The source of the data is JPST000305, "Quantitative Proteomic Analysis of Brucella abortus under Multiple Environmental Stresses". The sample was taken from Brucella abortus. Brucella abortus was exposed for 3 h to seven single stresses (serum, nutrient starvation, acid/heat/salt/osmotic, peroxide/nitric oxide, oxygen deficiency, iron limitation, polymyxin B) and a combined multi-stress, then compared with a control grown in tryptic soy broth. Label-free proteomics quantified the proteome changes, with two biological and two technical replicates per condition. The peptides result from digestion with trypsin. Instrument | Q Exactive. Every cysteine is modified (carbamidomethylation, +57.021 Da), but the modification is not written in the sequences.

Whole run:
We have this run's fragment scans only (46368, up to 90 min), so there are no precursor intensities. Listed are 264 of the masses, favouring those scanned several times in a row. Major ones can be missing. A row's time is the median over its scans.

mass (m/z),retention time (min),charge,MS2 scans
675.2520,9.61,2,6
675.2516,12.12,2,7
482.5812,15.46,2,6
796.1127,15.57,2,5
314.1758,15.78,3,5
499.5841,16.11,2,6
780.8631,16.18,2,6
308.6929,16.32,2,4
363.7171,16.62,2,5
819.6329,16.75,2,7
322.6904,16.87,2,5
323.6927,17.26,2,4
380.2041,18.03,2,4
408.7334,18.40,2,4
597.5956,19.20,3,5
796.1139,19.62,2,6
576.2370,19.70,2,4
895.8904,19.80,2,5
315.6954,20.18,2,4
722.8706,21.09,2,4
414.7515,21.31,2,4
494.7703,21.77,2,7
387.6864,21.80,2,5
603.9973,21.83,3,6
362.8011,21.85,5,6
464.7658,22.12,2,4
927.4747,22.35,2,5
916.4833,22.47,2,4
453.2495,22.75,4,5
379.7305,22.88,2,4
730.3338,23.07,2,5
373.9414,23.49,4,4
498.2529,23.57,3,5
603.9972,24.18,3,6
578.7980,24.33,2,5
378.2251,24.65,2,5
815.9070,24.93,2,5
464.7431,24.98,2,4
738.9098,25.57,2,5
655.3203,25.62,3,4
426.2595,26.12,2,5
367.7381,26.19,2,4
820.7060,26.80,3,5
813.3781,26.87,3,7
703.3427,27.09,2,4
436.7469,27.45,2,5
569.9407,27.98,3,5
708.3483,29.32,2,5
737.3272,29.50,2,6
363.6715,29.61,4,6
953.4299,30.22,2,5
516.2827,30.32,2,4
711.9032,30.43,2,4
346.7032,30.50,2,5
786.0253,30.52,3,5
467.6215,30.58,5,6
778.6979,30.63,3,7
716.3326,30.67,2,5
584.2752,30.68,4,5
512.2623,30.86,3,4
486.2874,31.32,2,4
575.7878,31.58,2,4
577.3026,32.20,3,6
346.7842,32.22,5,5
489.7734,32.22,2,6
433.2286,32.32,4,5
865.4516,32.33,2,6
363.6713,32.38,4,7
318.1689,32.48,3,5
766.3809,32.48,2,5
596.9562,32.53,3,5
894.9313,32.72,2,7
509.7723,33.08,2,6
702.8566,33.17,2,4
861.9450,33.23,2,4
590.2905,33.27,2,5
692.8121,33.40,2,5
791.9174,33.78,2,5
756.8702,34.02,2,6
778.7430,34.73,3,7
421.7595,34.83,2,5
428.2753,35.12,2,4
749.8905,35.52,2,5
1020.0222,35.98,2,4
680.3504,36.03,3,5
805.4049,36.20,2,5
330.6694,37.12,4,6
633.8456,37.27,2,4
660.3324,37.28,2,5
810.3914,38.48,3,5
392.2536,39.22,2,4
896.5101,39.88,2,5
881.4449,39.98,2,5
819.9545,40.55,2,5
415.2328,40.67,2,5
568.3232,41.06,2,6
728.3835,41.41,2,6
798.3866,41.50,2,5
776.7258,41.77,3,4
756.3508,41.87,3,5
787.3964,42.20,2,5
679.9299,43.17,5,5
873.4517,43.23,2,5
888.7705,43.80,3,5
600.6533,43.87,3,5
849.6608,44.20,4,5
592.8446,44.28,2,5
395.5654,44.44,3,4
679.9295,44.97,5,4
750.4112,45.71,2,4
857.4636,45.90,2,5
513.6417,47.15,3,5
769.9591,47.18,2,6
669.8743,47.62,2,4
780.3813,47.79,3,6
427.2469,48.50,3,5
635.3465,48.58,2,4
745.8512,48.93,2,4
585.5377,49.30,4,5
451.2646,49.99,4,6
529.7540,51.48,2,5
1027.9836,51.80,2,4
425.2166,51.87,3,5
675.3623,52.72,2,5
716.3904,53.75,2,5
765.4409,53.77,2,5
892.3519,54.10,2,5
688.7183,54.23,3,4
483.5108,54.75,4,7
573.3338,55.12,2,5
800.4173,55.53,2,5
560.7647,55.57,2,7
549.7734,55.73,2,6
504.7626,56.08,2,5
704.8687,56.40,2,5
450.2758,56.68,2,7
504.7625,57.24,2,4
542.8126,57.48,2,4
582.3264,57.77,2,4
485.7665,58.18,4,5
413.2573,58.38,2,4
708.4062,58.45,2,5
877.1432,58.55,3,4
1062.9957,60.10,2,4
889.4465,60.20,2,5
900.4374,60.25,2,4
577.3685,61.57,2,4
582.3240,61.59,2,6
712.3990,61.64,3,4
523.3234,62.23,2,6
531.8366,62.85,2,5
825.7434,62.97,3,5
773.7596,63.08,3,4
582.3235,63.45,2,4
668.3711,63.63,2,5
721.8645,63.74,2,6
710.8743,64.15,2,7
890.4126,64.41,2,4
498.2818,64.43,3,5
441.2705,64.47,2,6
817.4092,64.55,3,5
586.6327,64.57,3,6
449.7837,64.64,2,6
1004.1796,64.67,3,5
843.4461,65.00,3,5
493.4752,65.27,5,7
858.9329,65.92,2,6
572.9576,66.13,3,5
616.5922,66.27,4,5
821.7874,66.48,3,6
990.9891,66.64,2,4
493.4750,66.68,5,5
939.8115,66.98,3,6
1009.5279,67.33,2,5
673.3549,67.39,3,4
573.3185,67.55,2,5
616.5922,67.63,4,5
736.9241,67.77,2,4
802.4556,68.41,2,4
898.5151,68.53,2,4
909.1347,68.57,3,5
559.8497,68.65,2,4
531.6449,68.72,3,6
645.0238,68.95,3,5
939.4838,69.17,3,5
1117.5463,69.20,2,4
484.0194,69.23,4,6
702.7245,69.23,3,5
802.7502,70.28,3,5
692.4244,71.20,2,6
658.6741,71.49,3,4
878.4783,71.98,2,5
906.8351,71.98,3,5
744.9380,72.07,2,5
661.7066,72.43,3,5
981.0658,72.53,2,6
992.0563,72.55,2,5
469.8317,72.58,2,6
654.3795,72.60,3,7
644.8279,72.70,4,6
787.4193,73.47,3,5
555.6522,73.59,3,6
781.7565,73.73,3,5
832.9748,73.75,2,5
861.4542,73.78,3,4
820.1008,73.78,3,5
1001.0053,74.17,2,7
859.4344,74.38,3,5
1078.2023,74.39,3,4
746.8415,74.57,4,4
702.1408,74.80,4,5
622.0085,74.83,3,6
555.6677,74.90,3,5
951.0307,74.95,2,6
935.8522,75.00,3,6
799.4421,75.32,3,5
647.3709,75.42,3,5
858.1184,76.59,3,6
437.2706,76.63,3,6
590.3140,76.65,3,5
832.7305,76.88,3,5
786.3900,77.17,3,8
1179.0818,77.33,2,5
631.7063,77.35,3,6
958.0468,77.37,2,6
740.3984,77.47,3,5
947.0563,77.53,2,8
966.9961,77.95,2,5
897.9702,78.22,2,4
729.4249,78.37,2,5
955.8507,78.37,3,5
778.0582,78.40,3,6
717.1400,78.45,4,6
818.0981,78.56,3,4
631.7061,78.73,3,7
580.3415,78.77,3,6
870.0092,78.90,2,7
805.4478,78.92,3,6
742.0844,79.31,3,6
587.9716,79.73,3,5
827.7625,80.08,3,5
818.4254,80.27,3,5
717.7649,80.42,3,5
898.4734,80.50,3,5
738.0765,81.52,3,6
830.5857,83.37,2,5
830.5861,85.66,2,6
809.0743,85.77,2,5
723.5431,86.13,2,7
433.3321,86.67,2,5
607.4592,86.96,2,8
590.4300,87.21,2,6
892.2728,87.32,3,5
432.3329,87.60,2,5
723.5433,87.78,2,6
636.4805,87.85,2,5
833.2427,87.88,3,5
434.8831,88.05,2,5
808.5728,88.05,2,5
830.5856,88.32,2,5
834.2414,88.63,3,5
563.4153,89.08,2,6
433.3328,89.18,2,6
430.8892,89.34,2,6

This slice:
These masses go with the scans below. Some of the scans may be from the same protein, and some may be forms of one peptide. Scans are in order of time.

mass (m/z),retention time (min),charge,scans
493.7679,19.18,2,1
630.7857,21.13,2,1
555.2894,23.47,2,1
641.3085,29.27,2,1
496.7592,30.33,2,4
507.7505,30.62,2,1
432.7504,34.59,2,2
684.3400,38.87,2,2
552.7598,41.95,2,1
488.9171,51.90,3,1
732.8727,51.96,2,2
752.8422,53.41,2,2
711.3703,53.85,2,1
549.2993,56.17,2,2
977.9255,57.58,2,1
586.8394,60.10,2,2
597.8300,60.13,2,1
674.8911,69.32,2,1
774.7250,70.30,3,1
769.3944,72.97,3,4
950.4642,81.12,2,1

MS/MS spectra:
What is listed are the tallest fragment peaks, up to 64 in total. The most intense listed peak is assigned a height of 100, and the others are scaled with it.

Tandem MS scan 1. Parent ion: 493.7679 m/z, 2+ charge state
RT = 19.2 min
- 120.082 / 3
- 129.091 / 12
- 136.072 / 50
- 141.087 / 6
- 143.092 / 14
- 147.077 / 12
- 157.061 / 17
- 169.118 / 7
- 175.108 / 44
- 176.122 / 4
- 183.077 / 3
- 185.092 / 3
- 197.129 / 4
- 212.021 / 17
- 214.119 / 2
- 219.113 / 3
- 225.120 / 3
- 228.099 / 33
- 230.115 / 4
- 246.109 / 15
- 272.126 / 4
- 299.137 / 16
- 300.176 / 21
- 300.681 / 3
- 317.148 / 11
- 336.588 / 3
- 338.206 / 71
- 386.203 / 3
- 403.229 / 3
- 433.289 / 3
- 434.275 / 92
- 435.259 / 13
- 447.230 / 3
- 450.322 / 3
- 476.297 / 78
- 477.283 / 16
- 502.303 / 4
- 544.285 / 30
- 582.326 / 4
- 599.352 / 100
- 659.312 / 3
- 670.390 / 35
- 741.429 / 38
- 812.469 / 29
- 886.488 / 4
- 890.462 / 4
Match: SSAAAPVVER
Match probability: 99%
Interpreted peaks:
mz,ion
403.229,y3 +VER
502.303,y4 +V
599.352,y5 +P
300.176,y5²⁺
670.390,y6 +A
741.429,y7 +A
812.469,y8 +A
246.109,b3 +SSA
317.148,b4 +A
386.203,y3-NH3
582.326,y5-NH3
157.061,b2-H2O
228.099,b3-H2O
299.137,b4-H2O
147.077,a2
197.129,PV internal
214.119,AAA internal
230.115,SAA internal

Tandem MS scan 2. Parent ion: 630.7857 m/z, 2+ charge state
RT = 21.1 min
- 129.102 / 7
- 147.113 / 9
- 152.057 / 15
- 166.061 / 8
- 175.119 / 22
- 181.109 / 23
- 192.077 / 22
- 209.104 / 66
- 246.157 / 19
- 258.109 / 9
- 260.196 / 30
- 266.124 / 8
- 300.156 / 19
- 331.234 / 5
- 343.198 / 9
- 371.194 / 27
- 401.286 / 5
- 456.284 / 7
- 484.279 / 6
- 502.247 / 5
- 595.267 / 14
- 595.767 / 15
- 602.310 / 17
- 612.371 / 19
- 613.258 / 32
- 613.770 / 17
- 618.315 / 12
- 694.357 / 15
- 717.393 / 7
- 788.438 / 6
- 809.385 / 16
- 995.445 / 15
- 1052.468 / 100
Match: AHGADDFATEAR
Match probability: 99%
Interpreted peaks:
mz,ion
175.119,y1 +R
246.157,y2 +A
694.357,y6
809.385,y7 +D
995.445,y9 +AD
1052.468,y10 +G
595.267,y11²⁺ +H
209.104,b2 +AH
266.124,b3 +G
181.109,a2
595.767,y11²⁺ isotope

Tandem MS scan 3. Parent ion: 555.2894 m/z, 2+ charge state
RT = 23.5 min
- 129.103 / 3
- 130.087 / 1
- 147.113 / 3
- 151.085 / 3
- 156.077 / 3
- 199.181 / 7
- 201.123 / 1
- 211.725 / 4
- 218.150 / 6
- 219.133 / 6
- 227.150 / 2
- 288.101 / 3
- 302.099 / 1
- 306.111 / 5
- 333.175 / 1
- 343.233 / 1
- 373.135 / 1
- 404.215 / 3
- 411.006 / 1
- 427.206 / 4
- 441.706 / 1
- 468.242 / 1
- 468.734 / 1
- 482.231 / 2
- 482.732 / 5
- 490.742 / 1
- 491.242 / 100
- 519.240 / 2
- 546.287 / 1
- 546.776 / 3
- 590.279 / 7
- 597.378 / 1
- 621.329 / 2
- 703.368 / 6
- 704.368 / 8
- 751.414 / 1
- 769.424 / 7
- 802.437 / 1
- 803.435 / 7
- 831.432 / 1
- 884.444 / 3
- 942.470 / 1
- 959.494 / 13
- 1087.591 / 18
Match: unknown
Some peaks fit a peptide that may have been co-isolated: GTM[Oxidation]VLADADAK (2+), giving y1 147.113, y2 218.150, b3 306.111, y3 333.175, y4 404.215, y5 519.240, y6 590.279

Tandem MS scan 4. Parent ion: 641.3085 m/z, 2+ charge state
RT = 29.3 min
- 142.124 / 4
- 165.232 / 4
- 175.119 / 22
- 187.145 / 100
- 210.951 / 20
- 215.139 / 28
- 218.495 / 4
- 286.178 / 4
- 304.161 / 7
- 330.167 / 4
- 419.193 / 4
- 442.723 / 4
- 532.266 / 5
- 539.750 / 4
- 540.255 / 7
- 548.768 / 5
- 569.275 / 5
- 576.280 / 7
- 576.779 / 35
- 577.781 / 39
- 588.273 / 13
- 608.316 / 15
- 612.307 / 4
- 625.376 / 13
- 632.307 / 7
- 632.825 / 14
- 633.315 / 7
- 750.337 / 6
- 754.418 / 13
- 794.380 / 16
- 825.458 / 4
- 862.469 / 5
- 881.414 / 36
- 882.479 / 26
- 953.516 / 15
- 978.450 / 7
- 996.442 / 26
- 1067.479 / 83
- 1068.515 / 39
Match: TIADSGEGYVNR
Match probability: 99%
Interpreted peaks:
mz,ion
175.119,y1 +R
608.316,y5
794.380,y7 +GE
881.414,y8 +S
996.442,y9 +D
1067.479,y10 +A
215.139,b2 +TI
286.178,b3 +A
187.145,a2
632.307,precursor-H2O²⁺
Apparently also in the isolation window: LTDAGAETVIHR (2+), giving b3 330.167, y5 625.376, y6 754.418, y7 825.458, y8 882.479, y9 953.516

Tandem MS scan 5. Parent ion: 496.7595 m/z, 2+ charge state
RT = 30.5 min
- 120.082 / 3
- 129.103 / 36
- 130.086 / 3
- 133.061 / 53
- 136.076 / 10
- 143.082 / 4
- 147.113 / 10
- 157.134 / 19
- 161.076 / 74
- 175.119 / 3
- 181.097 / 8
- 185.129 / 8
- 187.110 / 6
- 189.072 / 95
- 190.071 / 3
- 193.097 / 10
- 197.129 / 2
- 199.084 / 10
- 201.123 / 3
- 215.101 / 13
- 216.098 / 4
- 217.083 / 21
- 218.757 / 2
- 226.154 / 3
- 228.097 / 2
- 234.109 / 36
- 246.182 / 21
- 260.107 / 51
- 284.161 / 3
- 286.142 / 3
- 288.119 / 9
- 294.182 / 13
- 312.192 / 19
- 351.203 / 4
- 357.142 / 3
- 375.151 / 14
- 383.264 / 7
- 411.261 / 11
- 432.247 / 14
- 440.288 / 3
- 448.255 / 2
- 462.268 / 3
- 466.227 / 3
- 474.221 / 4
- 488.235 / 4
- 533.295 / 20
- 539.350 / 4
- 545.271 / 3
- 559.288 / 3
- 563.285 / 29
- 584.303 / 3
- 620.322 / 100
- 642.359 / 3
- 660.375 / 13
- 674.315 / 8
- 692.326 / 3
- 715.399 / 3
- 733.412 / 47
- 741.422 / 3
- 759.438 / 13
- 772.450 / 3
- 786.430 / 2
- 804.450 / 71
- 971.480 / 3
Match: GMALSTGEVK
Match probability: 99%
Interpreted peaks:
mz,ion
147.113,y1 +K
246.182,y2 +V
432.247,y4 +GE
533.295,y5 +T
620.322,y6 +S
733.412,y7 +L
804.450,y8 +A
189.072,b2 +GM
260.107,b3 +A
129.103,y1-H2O
130.086,y1-NH3
715.399,y7-H2O
786.430,y8-H2O
161.076,a2
157.134,AL-CO internal
185.129,AL internal
201.123,LS internal
286.142,GEV internal
288.119,TGE internal
375.151,STGE internal

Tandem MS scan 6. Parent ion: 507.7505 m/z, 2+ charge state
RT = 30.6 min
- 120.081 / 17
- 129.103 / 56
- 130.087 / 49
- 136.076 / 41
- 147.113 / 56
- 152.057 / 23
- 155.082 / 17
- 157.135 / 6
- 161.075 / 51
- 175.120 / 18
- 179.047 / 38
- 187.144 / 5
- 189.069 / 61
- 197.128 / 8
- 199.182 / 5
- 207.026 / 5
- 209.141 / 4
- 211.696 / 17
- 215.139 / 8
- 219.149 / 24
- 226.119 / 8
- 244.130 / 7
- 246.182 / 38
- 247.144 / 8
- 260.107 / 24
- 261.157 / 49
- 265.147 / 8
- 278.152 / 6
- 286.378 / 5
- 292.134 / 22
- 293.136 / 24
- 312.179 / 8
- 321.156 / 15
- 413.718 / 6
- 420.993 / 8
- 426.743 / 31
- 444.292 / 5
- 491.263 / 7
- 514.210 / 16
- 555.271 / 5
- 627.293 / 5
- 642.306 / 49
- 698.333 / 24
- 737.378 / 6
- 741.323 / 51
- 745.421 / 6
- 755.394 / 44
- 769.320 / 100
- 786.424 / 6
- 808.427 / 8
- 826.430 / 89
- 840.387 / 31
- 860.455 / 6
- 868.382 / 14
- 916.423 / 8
Relative to scan 5, the neutral mass is about 21.98 Da heavier. Shared peaks include scan 5's b2, b3, y1 and y2. Shifted by that mass: that scan's y5 to 555.271, y6 to 642.306, y7 to 755.394, y8 to 826.430.
Match: GMALSTGEVK and a sodium ion in place of a proton (+21.982 Da), position not fixed by the fragments
Match probability: 90%
Interpreted peaks:
mz,ion
147.113,y1 +K
246.182,y2 +V
555.271,y5 +TGE[Cation:Na]
642.306,y6 +S
755.394,y7 +L
826.430,y8 +A
413.718,y8²⁺
189.069,b2 +GM
260.107,b3 +A
769.320,b8
868.382,b9 +V
129.103,y1-H2O
130.087,y1-NH3
737.378,y7-H2O
808.427,y8-H2O
161.075,a2
741.323,a8
840.387,a9

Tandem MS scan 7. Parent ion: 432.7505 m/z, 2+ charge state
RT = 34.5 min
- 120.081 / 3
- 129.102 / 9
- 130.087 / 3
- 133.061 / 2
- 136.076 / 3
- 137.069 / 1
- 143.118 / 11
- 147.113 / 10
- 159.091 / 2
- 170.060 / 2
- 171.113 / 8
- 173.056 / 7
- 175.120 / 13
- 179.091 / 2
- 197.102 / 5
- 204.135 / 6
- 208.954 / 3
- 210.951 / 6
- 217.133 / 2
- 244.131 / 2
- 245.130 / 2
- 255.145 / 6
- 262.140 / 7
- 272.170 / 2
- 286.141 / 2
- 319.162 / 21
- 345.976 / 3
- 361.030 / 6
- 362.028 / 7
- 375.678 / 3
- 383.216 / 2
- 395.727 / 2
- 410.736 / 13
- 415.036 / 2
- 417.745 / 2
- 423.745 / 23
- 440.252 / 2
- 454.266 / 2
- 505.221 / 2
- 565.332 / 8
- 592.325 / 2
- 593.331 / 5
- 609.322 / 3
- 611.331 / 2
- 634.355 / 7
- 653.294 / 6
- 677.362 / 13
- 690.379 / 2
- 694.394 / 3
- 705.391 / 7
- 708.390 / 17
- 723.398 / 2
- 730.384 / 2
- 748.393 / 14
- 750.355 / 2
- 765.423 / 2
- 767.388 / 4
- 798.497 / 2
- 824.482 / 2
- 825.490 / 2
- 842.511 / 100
Match: VADYLKR
Match probability: 35%
Interpreted peaks:
mz,ion
175.120,y1 +R
694.394,y5
765.423,y6 +A
383.216,y6²⁺
171.113,b2 +VA
286.141,b3 +D
690.379,b6 +YLK
677.362,y5-NH3
748.393,y6-NH3
143.118,a2
423.745,precursor-H2O²⁺
136.076,imm Y

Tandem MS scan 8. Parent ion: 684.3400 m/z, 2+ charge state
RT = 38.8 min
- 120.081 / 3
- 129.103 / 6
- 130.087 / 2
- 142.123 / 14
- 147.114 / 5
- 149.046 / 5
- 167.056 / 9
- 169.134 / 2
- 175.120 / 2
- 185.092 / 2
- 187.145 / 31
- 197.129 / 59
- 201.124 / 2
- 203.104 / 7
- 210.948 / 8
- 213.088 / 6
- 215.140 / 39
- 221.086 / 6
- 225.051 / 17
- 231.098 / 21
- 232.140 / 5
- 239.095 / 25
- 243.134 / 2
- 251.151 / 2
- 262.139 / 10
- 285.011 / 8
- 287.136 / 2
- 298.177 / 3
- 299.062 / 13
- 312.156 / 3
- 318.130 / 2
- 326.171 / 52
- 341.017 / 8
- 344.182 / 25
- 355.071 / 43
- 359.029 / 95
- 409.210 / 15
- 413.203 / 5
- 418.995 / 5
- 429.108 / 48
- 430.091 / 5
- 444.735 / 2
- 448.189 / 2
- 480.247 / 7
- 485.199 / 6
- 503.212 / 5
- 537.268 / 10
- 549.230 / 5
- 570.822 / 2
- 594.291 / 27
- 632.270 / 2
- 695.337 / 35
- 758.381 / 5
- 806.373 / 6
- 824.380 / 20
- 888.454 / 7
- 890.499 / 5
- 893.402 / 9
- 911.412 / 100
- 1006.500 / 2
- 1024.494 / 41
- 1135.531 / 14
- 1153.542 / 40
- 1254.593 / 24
Match: ITEISETGGAFDK
Match probability: 99%
Interpreted peaks:
mz,ion
147.114,y1 +K
262.139,y2 +D
409.210,y3 +F
480.247,y4 +A
537.268,y5 +G
594.291,y6 +G
695.337,y7 +T
824.380,y8 +E
911.412,y9 +S
1024.494,y10 +I
1153.542,y11 +E
1254.593,y12 +T
215.140,b2 +IT
344.182,b3 +E
129.103,y1-H2O
130.087,y1-NH3
806.373,y8-H2O
893.402,y9-H2O
1135.531,y11-H2O
197.129,b2-H2O
326.171,b3-H2O
187.145,a2
201.124,IS internal
203.104,TE-CO internal
213.088,TE-H2O internal
231.098,TE internal
243.134,EI internal
287.136,TGGA internal
318.130,SET internal
120.081,imm F

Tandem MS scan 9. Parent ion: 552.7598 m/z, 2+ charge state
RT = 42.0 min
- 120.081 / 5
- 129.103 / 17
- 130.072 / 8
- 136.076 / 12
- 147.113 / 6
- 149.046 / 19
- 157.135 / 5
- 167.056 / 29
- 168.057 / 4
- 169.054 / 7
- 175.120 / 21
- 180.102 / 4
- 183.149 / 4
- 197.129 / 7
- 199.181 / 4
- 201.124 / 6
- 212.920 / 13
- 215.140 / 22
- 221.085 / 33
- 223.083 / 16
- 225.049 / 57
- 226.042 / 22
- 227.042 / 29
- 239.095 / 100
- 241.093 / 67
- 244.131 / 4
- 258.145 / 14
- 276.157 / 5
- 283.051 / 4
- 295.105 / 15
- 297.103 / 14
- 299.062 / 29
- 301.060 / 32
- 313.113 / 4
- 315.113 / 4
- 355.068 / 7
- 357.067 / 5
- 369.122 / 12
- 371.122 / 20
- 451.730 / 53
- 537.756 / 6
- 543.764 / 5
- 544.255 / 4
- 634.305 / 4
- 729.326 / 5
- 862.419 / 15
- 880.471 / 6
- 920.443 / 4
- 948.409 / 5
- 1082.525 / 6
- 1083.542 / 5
Match: unidentified

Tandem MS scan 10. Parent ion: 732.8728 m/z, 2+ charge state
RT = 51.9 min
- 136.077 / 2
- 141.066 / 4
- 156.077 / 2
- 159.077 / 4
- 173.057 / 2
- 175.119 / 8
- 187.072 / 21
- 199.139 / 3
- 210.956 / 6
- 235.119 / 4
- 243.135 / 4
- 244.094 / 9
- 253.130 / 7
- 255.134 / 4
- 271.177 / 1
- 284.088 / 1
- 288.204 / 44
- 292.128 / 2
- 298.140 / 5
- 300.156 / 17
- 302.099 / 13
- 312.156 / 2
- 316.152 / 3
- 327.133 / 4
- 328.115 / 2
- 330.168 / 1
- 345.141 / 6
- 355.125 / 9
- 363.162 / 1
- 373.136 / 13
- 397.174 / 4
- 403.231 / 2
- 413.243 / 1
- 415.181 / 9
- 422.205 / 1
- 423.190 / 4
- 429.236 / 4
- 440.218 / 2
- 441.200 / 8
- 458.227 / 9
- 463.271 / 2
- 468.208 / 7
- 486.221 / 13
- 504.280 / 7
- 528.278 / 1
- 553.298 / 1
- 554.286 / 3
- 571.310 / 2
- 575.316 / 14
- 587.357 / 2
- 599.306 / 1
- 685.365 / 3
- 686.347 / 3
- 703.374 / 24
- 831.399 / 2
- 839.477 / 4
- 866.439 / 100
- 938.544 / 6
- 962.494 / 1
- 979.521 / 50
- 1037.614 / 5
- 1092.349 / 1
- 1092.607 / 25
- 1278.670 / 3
Match: ADGELIYQATDLR
Match probability: 99%
Interpreted peaks:
mz,ion
175.119,y1 +R
288.204,y2 +L
403.231,y3 +D
504.280,y4 +T
575.316,y5 +A
703.374,y6 +Q
866.439,y7 +Y
979.521,y8 +I
1092.607,y9 +L
1278.670,y11 +GE
187.072,b2 +AD
244.094,b3 +G
373.136,b4 +E
486.221,b5 +L
599.306,b6 +I
271.177,y2-NH3
685.365,y6-H2O
686.347,y6-NH3
962.494,y8-NH3
355.125,b4-H2O
468.208,b5-H2O
159.077,a2
345.141,a4
458.227,a5
571.310,a6
173.057,DG internal
243.135,EL internal
284.088,DGE-H2O internal
292.128,YQ internal
300.156,GEL internal
302.099,DGE internal
312.156,TDL-H2O internal
330.168,TDL internal
413.243,GELI internal
415.181,DGEL internal
136.077,imm Y

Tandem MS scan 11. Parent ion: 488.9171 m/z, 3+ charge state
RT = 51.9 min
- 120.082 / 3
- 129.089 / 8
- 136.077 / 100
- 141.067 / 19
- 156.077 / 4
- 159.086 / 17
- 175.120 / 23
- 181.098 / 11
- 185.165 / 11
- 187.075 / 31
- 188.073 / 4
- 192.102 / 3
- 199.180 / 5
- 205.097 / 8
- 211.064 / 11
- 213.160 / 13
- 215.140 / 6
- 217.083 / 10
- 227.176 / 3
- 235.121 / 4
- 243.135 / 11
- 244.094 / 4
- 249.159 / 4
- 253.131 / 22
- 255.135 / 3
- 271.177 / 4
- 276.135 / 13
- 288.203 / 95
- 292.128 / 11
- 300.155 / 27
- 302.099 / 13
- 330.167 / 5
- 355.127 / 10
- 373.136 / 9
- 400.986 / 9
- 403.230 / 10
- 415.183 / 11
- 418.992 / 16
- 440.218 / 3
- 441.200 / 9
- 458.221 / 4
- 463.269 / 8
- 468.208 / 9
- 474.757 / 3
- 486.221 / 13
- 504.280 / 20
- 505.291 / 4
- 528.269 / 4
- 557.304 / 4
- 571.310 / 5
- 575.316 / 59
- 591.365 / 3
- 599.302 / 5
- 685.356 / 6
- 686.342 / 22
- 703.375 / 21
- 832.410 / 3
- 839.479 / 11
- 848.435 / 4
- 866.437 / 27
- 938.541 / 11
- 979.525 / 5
Same neutral mass as scan 10, at another charge and at about the same time. The peaks in common include that scan's y1, y2, y3, y4, y5, y6, y7 and y8.
Match: ADGELIYQATDLR
Match probability: 99%
Interpreted peaks:
mz,ion
175.120,y1 +R
288.203,y2 +L
403.230,y3 +D
504.280,y4 +T
575.316,y5 +A
703.375,y6 +Q
866.437,y7 +Y
979.525,y8 +I
244.094,b3 +ADG
373.136,b4 +E
486.221,b5 +L
599.302,b6 +I
271.177,y2-NH3
557.304,y5-H2O
686.342,y6-NH3
848.435,y7-H2O
355.127,b4-H2O
468.208,b5-H2O
571.310,a6
199.180,LI-CO internal
215.140,EL-CO internal
217.083,TD internal
227.176,LI internal
243.135,EL internal
292.128,YQ internal
300.155,GEL internal
302.099,DGE internal
330.167,TDL internal
415.183,DGEL internal
136.077,imm Y

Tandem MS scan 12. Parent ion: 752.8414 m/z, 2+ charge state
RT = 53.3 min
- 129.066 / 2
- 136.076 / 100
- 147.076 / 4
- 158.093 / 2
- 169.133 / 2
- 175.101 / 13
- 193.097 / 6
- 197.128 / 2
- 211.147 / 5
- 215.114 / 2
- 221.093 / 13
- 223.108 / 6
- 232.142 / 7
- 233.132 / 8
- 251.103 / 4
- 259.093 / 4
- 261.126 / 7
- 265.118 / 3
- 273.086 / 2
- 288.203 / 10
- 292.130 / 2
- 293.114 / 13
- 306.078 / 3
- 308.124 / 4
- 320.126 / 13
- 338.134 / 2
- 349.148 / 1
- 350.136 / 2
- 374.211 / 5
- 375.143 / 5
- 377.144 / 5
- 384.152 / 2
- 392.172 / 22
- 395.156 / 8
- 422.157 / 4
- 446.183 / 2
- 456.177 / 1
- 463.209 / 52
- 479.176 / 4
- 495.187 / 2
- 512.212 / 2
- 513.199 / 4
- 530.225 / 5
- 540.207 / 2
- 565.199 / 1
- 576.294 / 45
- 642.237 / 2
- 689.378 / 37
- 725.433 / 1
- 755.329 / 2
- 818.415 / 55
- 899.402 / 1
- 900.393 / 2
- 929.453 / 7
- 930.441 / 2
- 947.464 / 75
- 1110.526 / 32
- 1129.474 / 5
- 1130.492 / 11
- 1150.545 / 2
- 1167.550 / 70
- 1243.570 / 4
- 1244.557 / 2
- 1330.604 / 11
Match: SSYGYEELLACGR
Match probability: 99%
Interpreted peaks:
mz,ion
232.142,y2 +GR
392.172,y3 +C
463.209,y4 +A
576.294,y5 +L
689.378,y6 +L
818.415,y7 +E
947.464,y8 +E
1110.526,y9 +Y
1167.550,y10 +G
1330.604,y11 +Y
338.134,b3 +SSY
395.156,b4 +G
158.093,y1-NH3
215.114,y2-NH3
375.143,y3-NH3
446.183,y4-NH3
929.453,y8-H2O
930.441,y8-NH3
320.126,b3-H2O
377.144,b4-H2O
540.207,b5-H2O
147.076,a2
193.097,YG-CO internal
221.093,YG internal
223.108,SY-CO internal
251.103,SY internal
259.093,EE internal
265.118,YE-CO internal
293.114,YE internal
308.124,SYG internal
350.136,GYE internal
422.157,YEE internal
479.176,GYEE internal
513.199,YGYE internal
136.076,imm Y

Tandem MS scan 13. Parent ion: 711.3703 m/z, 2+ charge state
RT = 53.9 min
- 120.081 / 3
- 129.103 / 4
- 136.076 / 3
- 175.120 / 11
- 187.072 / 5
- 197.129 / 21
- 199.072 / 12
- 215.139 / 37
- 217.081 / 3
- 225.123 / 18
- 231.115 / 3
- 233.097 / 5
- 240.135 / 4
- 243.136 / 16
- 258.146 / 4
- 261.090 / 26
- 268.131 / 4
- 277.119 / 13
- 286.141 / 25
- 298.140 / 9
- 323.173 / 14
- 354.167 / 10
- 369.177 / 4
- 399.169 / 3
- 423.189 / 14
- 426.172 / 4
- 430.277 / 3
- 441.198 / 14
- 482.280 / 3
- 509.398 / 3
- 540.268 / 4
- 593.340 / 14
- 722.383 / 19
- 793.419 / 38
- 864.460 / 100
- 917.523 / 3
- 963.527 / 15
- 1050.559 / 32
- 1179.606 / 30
Match: EIESVAAEYAALR
Match probability: 99%
Interpreted peaks:
mz,ion
175.120,y1 +R
430.277,y4 +AAL
593.340,y5 +Y
722.383,y6 +E
793.419,y7 +A
864.460,y8 +A
963.527,y9 +V
1050.559,y10 +S
1179.606,y11 +E
243.136,b2 +EI
225.123,b2-H2O
354.167,b3-H2O
441.198,b4-H2O
540.268,b5-H2O
215.139,a2
199.072,ES-H2O internal
217.081,ES internal
240.135,SVA-H2O internal
258.146,SVA internal
136.076,imm Y

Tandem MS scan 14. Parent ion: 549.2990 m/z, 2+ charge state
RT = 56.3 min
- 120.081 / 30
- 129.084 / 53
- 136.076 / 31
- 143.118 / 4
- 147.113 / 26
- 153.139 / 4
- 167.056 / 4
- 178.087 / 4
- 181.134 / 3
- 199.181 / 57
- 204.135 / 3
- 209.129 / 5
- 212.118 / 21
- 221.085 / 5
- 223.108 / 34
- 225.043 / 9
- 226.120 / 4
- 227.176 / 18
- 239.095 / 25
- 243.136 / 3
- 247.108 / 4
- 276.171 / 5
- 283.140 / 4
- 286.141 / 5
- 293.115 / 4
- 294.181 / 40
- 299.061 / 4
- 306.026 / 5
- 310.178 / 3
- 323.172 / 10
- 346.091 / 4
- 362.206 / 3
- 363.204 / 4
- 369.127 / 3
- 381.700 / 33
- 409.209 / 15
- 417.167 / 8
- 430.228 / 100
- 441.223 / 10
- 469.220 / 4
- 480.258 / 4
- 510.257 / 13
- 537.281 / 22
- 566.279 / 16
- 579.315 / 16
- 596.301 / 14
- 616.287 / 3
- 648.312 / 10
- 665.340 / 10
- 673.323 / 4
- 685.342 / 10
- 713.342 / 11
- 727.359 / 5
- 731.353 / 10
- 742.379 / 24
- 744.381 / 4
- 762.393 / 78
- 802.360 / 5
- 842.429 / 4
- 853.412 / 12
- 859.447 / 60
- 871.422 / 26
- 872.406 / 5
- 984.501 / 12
Match: LLEYGIDFK
Match probability: 99%
Interpreted peaks:
mz,ion
147.113,y1 +K
294.181,y2 +F
409.209,y3 +D
579.315,y5 +GI
742.379,y6 +Y
871.422,y7 +E
984.501,y8 +L
227.176,b2 +LL
276.171,y2-H2O
853.412,y7-H2O
199.181,a2
286.141,GID internal
120.081,imm F
136.076,imm Y

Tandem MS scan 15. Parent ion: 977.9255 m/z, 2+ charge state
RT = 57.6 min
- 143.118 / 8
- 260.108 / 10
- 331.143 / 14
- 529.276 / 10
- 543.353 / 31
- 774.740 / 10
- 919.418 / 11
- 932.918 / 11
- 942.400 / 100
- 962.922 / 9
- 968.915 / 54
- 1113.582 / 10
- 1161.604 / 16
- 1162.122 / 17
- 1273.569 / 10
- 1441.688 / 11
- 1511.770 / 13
Match: no peptide assigned

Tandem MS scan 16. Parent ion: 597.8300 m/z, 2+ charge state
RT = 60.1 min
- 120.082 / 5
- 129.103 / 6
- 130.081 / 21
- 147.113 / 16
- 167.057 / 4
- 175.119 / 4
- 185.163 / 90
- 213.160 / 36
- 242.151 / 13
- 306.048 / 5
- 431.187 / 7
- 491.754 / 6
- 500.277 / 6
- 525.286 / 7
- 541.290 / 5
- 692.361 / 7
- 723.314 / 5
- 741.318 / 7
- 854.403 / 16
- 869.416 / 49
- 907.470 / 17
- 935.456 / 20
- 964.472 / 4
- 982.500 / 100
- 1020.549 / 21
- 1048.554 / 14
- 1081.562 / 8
Match: LVLGTADGWLK with a sodium ion in place of a proton (+21.982 Da); the site is not settled
Match probability: 90%
Interpreted peaks:
mz,ion
147.113,y1 +K
869.416,y8
982.500,y9 +L
491.754,y9²⁺
1081.562,y10 +V
541.290,y10²⁺
213.160,b2 +LV
692.361,b7
935.456,b9 +GW
1048.554,b10 +L
129.103,y1-H2O
185.163,a2
907.470,a9
1020.549,a10

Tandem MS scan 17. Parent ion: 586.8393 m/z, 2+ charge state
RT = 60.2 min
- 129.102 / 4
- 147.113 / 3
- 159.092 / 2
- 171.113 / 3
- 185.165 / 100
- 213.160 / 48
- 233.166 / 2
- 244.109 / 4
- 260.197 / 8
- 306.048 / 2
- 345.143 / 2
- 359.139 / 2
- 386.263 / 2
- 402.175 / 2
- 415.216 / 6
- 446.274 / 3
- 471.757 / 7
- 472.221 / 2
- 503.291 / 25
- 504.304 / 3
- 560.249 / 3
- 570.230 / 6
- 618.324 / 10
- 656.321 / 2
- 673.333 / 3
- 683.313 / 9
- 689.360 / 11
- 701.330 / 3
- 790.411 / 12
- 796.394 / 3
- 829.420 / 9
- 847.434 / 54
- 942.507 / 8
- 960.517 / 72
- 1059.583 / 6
Against scan 16, the neutral mass is about 21.98 Da lighter. Recurring here: scan 16's b2 and y1. Moved by the same mass: scan 16's y8 to 847.434, y9 to 960.517, y10 to 1059.583.
Match: LVLGTADGWLK
Match probability: 99%
Interpreted peaks:
mz,ion
147.113,y1 +K
260.197,y2 +L
446.274,y3 +W
503.291,y4 +G
618.324,y5 +D
689.360,y6 +A
790.411,y7 +T
847.434,y8 +G
960.517,y9 +L
1059.583,y10 +V
213.160,b2 +LV
129.102,y1-H2O
829.420,y8-H2O
415.216,y8-H2O²⁺
942.507,y9-H2O
471.757,y9-H2O²⁺
185.165,a2
171.113,LG internal
244.109,GW internal
345.143,GTAD internal
472.221,DGWL internal
159.092,imm W

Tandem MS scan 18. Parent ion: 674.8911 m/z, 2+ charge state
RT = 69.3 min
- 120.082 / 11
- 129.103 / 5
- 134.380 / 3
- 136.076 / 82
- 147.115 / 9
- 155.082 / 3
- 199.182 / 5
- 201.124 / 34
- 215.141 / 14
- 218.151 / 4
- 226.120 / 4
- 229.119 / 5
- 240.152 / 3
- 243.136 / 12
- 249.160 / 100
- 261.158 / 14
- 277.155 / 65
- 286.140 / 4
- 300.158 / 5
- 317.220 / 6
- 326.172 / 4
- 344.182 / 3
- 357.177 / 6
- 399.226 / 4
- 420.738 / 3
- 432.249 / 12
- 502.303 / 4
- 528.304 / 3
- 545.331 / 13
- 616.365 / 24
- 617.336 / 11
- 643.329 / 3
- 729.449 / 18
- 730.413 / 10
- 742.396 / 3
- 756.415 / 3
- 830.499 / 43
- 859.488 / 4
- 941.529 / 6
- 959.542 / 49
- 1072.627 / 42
Match: YLIETLALDVAK
Match probability: 99%
Interpreted peaks:
mz,ion
147.115,y1 +K
218.151,y2 +A
317.220,y3 +V
432.249,y4 +D
545.331,y5 +L
616.365,y6 +A
729.449,y7 +L
830.499,y8 +T
959.542,y9 +E
1072.627,y10 +I
277.155,b2 +YL
129.103,y1-H2O
201.124,y2-NH3
528.304,y5-NH3
941.529,y9-H2O
249.160,a2
215.141,TL internal
229.119,LD internal
243.136,IE internal
286.140,DVA internal
300.158,ALD internal
326.172,IET-H2O internal
344.182,IET internal
399.226,ALDV internal
136.076,imm Y

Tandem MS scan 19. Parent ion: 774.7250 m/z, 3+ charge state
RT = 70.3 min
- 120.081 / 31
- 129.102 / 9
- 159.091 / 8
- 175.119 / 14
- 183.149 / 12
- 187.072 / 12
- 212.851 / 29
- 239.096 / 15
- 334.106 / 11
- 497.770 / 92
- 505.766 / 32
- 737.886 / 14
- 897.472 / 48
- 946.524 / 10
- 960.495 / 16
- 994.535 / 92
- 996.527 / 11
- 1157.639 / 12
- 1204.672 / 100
Match: GEM[Oxidation]FGPGNAQLPLPPMLMIHR
Match probability: 90%
Interpreted peaks:
mz,ion
175.119,y1 +R
897.472,y7
994.535,y8 +P
497.770,y8²⁺
1204.672,y10 +PL
187.072,b2 +GE
334.106,b3 +M[Oxidation]
120.081,imm F

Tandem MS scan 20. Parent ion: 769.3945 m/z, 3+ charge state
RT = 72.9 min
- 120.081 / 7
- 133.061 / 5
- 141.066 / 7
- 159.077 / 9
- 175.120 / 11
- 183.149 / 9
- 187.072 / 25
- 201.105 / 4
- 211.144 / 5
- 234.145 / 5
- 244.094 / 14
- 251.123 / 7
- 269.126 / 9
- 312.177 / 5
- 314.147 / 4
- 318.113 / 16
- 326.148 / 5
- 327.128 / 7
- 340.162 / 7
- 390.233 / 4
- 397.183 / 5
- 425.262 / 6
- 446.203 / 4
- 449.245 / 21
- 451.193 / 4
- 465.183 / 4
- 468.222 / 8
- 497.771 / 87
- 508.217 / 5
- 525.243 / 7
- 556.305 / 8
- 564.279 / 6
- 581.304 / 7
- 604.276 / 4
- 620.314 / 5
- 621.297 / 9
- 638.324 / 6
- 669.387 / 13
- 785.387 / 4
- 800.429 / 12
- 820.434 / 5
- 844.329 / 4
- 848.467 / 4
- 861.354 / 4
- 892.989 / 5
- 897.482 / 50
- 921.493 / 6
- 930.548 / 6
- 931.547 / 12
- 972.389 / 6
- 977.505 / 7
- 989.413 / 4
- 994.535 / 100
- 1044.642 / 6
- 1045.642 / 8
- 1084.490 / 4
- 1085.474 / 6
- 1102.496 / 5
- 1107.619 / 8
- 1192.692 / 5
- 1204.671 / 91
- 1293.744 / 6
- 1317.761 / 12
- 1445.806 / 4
Compared with scan 19, this peptide measures about 15.99 Da lighter. Shared peaks include scan 19's b2, y1, y7, y8, y8²⁺ and y10. Moved by the same mass: that scan's b3 to 318.113.
Match: GEMFGPGNAQLPLPPMLMIHR
Match probability: 99%
Interpreted peaks:
mz,ion
175.120,y1 +R
312.177,y2 +H
425.262,y3 +I
556.305,y4 +M
669.387,y5 +L
800.429,y6 +M
897.482,y7 +P
449.245,y7²⁺
994.535,y8 +P
497.771,y8²⁺
1107.619,y9 +L
1204.671,y10 +P
1317.761,y11 +L
1445.806,y12 +Q
892.989,y16²⁺
921.493,y17²⁺ +G
187.072,b2 +GE
318.113,b3 +M
465.183,b4 +F
861.354,b9
989.413,b10 +Q
1102.496,b11 +L
977.505,y8-NH3
844.329,b9-NH3
972.389,b10-NH3
1084.490,b11-H2O
1085.474,b11-NH3
159.077,a2
183.149,LP-CO internal
211.144,LP internal
269.126,PGN internal
314.147,NAQ internal
326.148,GPGN internal
340.162,PGNA internal
468.222,PGNAQ internal
581.304,PGNAQL internal
120.081,imm F

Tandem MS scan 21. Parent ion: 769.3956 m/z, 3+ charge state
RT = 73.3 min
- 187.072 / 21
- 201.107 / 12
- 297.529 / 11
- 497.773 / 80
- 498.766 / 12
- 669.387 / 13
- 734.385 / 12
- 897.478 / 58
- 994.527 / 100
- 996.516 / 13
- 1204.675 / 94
The same precursor as scan 20 and at about the same time. Recurring here: scan 20's b2, y5, y7, y8, y8²⁺ and y10.
Match: GEMFGPGNAQLPLPPMLMIHR
Match probability: 90%
Interpreted peaks:
mz,ion
669.387,y5
897.478,y7 +PM
994.527,y8 +P
497.773,y8²⁺
1204.675,y10 +PL
187.072,b2 +GE

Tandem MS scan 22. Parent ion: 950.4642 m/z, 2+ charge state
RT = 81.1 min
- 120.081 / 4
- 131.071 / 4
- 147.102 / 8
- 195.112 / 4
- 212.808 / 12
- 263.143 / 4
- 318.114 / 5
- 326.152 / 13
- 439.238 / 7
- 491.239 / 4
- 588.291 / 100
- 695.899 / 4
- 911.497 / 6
Compared with scan 20, the neutral mass is about 406.25 Da lighter. Shared peaks include scan 20's b3. Moved by the same mass: that scan's y5 to 263.143 (y2 here), y7 to 491.239 (y4 here), y8 to 588.291 (y5 here), y11 to 911.497 (y8 here).
Match: GEMFGPGNAQLPLPPMLM
Match probability: 90%
Interpreted peaks:
mz,ion
263.143,y2 +LM
491.239,y4 +PM
588.291,y5 +P
911.497,y8 +LPL
318.114,b3 +GEM
195.112,PP internal
326.152,PPM internal
439.238,LPPM internal
120.081,imm F

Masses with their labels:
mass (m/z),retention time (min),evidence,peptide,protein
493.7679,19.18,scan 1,SSAAAPVVER,DUF1508 domain-containing protein (Q57DF3)
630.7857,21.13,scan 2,AHGADDFATEAR,Pyruvate dehydrogenase complex repressor (Q579R8)
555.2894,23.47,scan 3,unlabelled,-
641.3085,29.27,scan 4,TIADSGEGYVNR,DUF1508 domain-containing protein (Q57DF3)
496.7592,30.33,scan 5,GMALSTGEVK,fabA
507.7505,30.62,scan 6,"GMALSTGEVK, carrying a sodium ion in place of a proton (+21.982 Da) at an undetermined site",fabA
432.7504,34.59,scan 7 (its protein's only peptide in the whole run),VADYLKR (only a guess),"YgjP-like metallopeptidase domain-containing protein (Q57AE7), if the peptide is right (rests on one peptide)"
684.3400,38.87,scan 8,ITEISETGGAFDK,fabA
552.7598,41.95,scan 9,unlabelled,-
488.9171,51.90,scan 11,ADGELIYQATDLR,fabA
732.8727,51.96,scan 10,ADGELIYQATDLR,fabA
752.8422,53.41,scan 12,SSYGYEELLACGR,fabA
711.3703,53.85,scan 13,EIESVAAEYAALR,Pyruvate dehydrogenase complex repressor (Q579R8)
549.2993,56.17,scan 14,LLEYGIDFK,fabA
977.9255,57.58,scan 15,unlabelled,-
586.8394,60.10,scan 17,LVLGTADGWLK,fabA
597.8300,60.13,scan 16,LVLGTADGWLK with a sodium ion in place of a proton (+21.982 Da) (unlocalised),fabA
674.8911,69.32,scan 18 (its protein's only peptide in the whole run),YLIETLALDVAK,folB (rests on one peptide)
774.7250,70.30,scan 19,GEM[Oxidation]FGPGNAQLPLPPMLMIHR,fabA
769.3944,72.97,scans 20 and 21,GEMFGPGNAQLPLPPMLMIHR,fabA
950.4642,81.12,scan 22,GEMFGPGNAQLPLPPMLM,fabA

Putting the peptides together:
- Scans 1 and 4: 2 peptides of DUF1508 domain-containing protein (BruAb1_0978, Q57DF3). These scans cover residues 24-35 and 47-56 of its 56 residues.
- Scans 2 and 13: 2 peptides of Pyruvate dehydrogenase complex repressor (BruAb2_0172, Q579R8). These scans cover residues 109-121 and 140-151 of its 270 residues.
- Scans 5, 6, 8, 10, 11, 12, 14, 16, 17, 19, 20, 21 and 22: 8 peptides of 3-hydroxydecanoyl-[acyl-carrier-protein] dehydratase (fabA, Q57A93). These scans cover residues 6-52, 104-113, 124-132 and 139-162 of its 172 residues.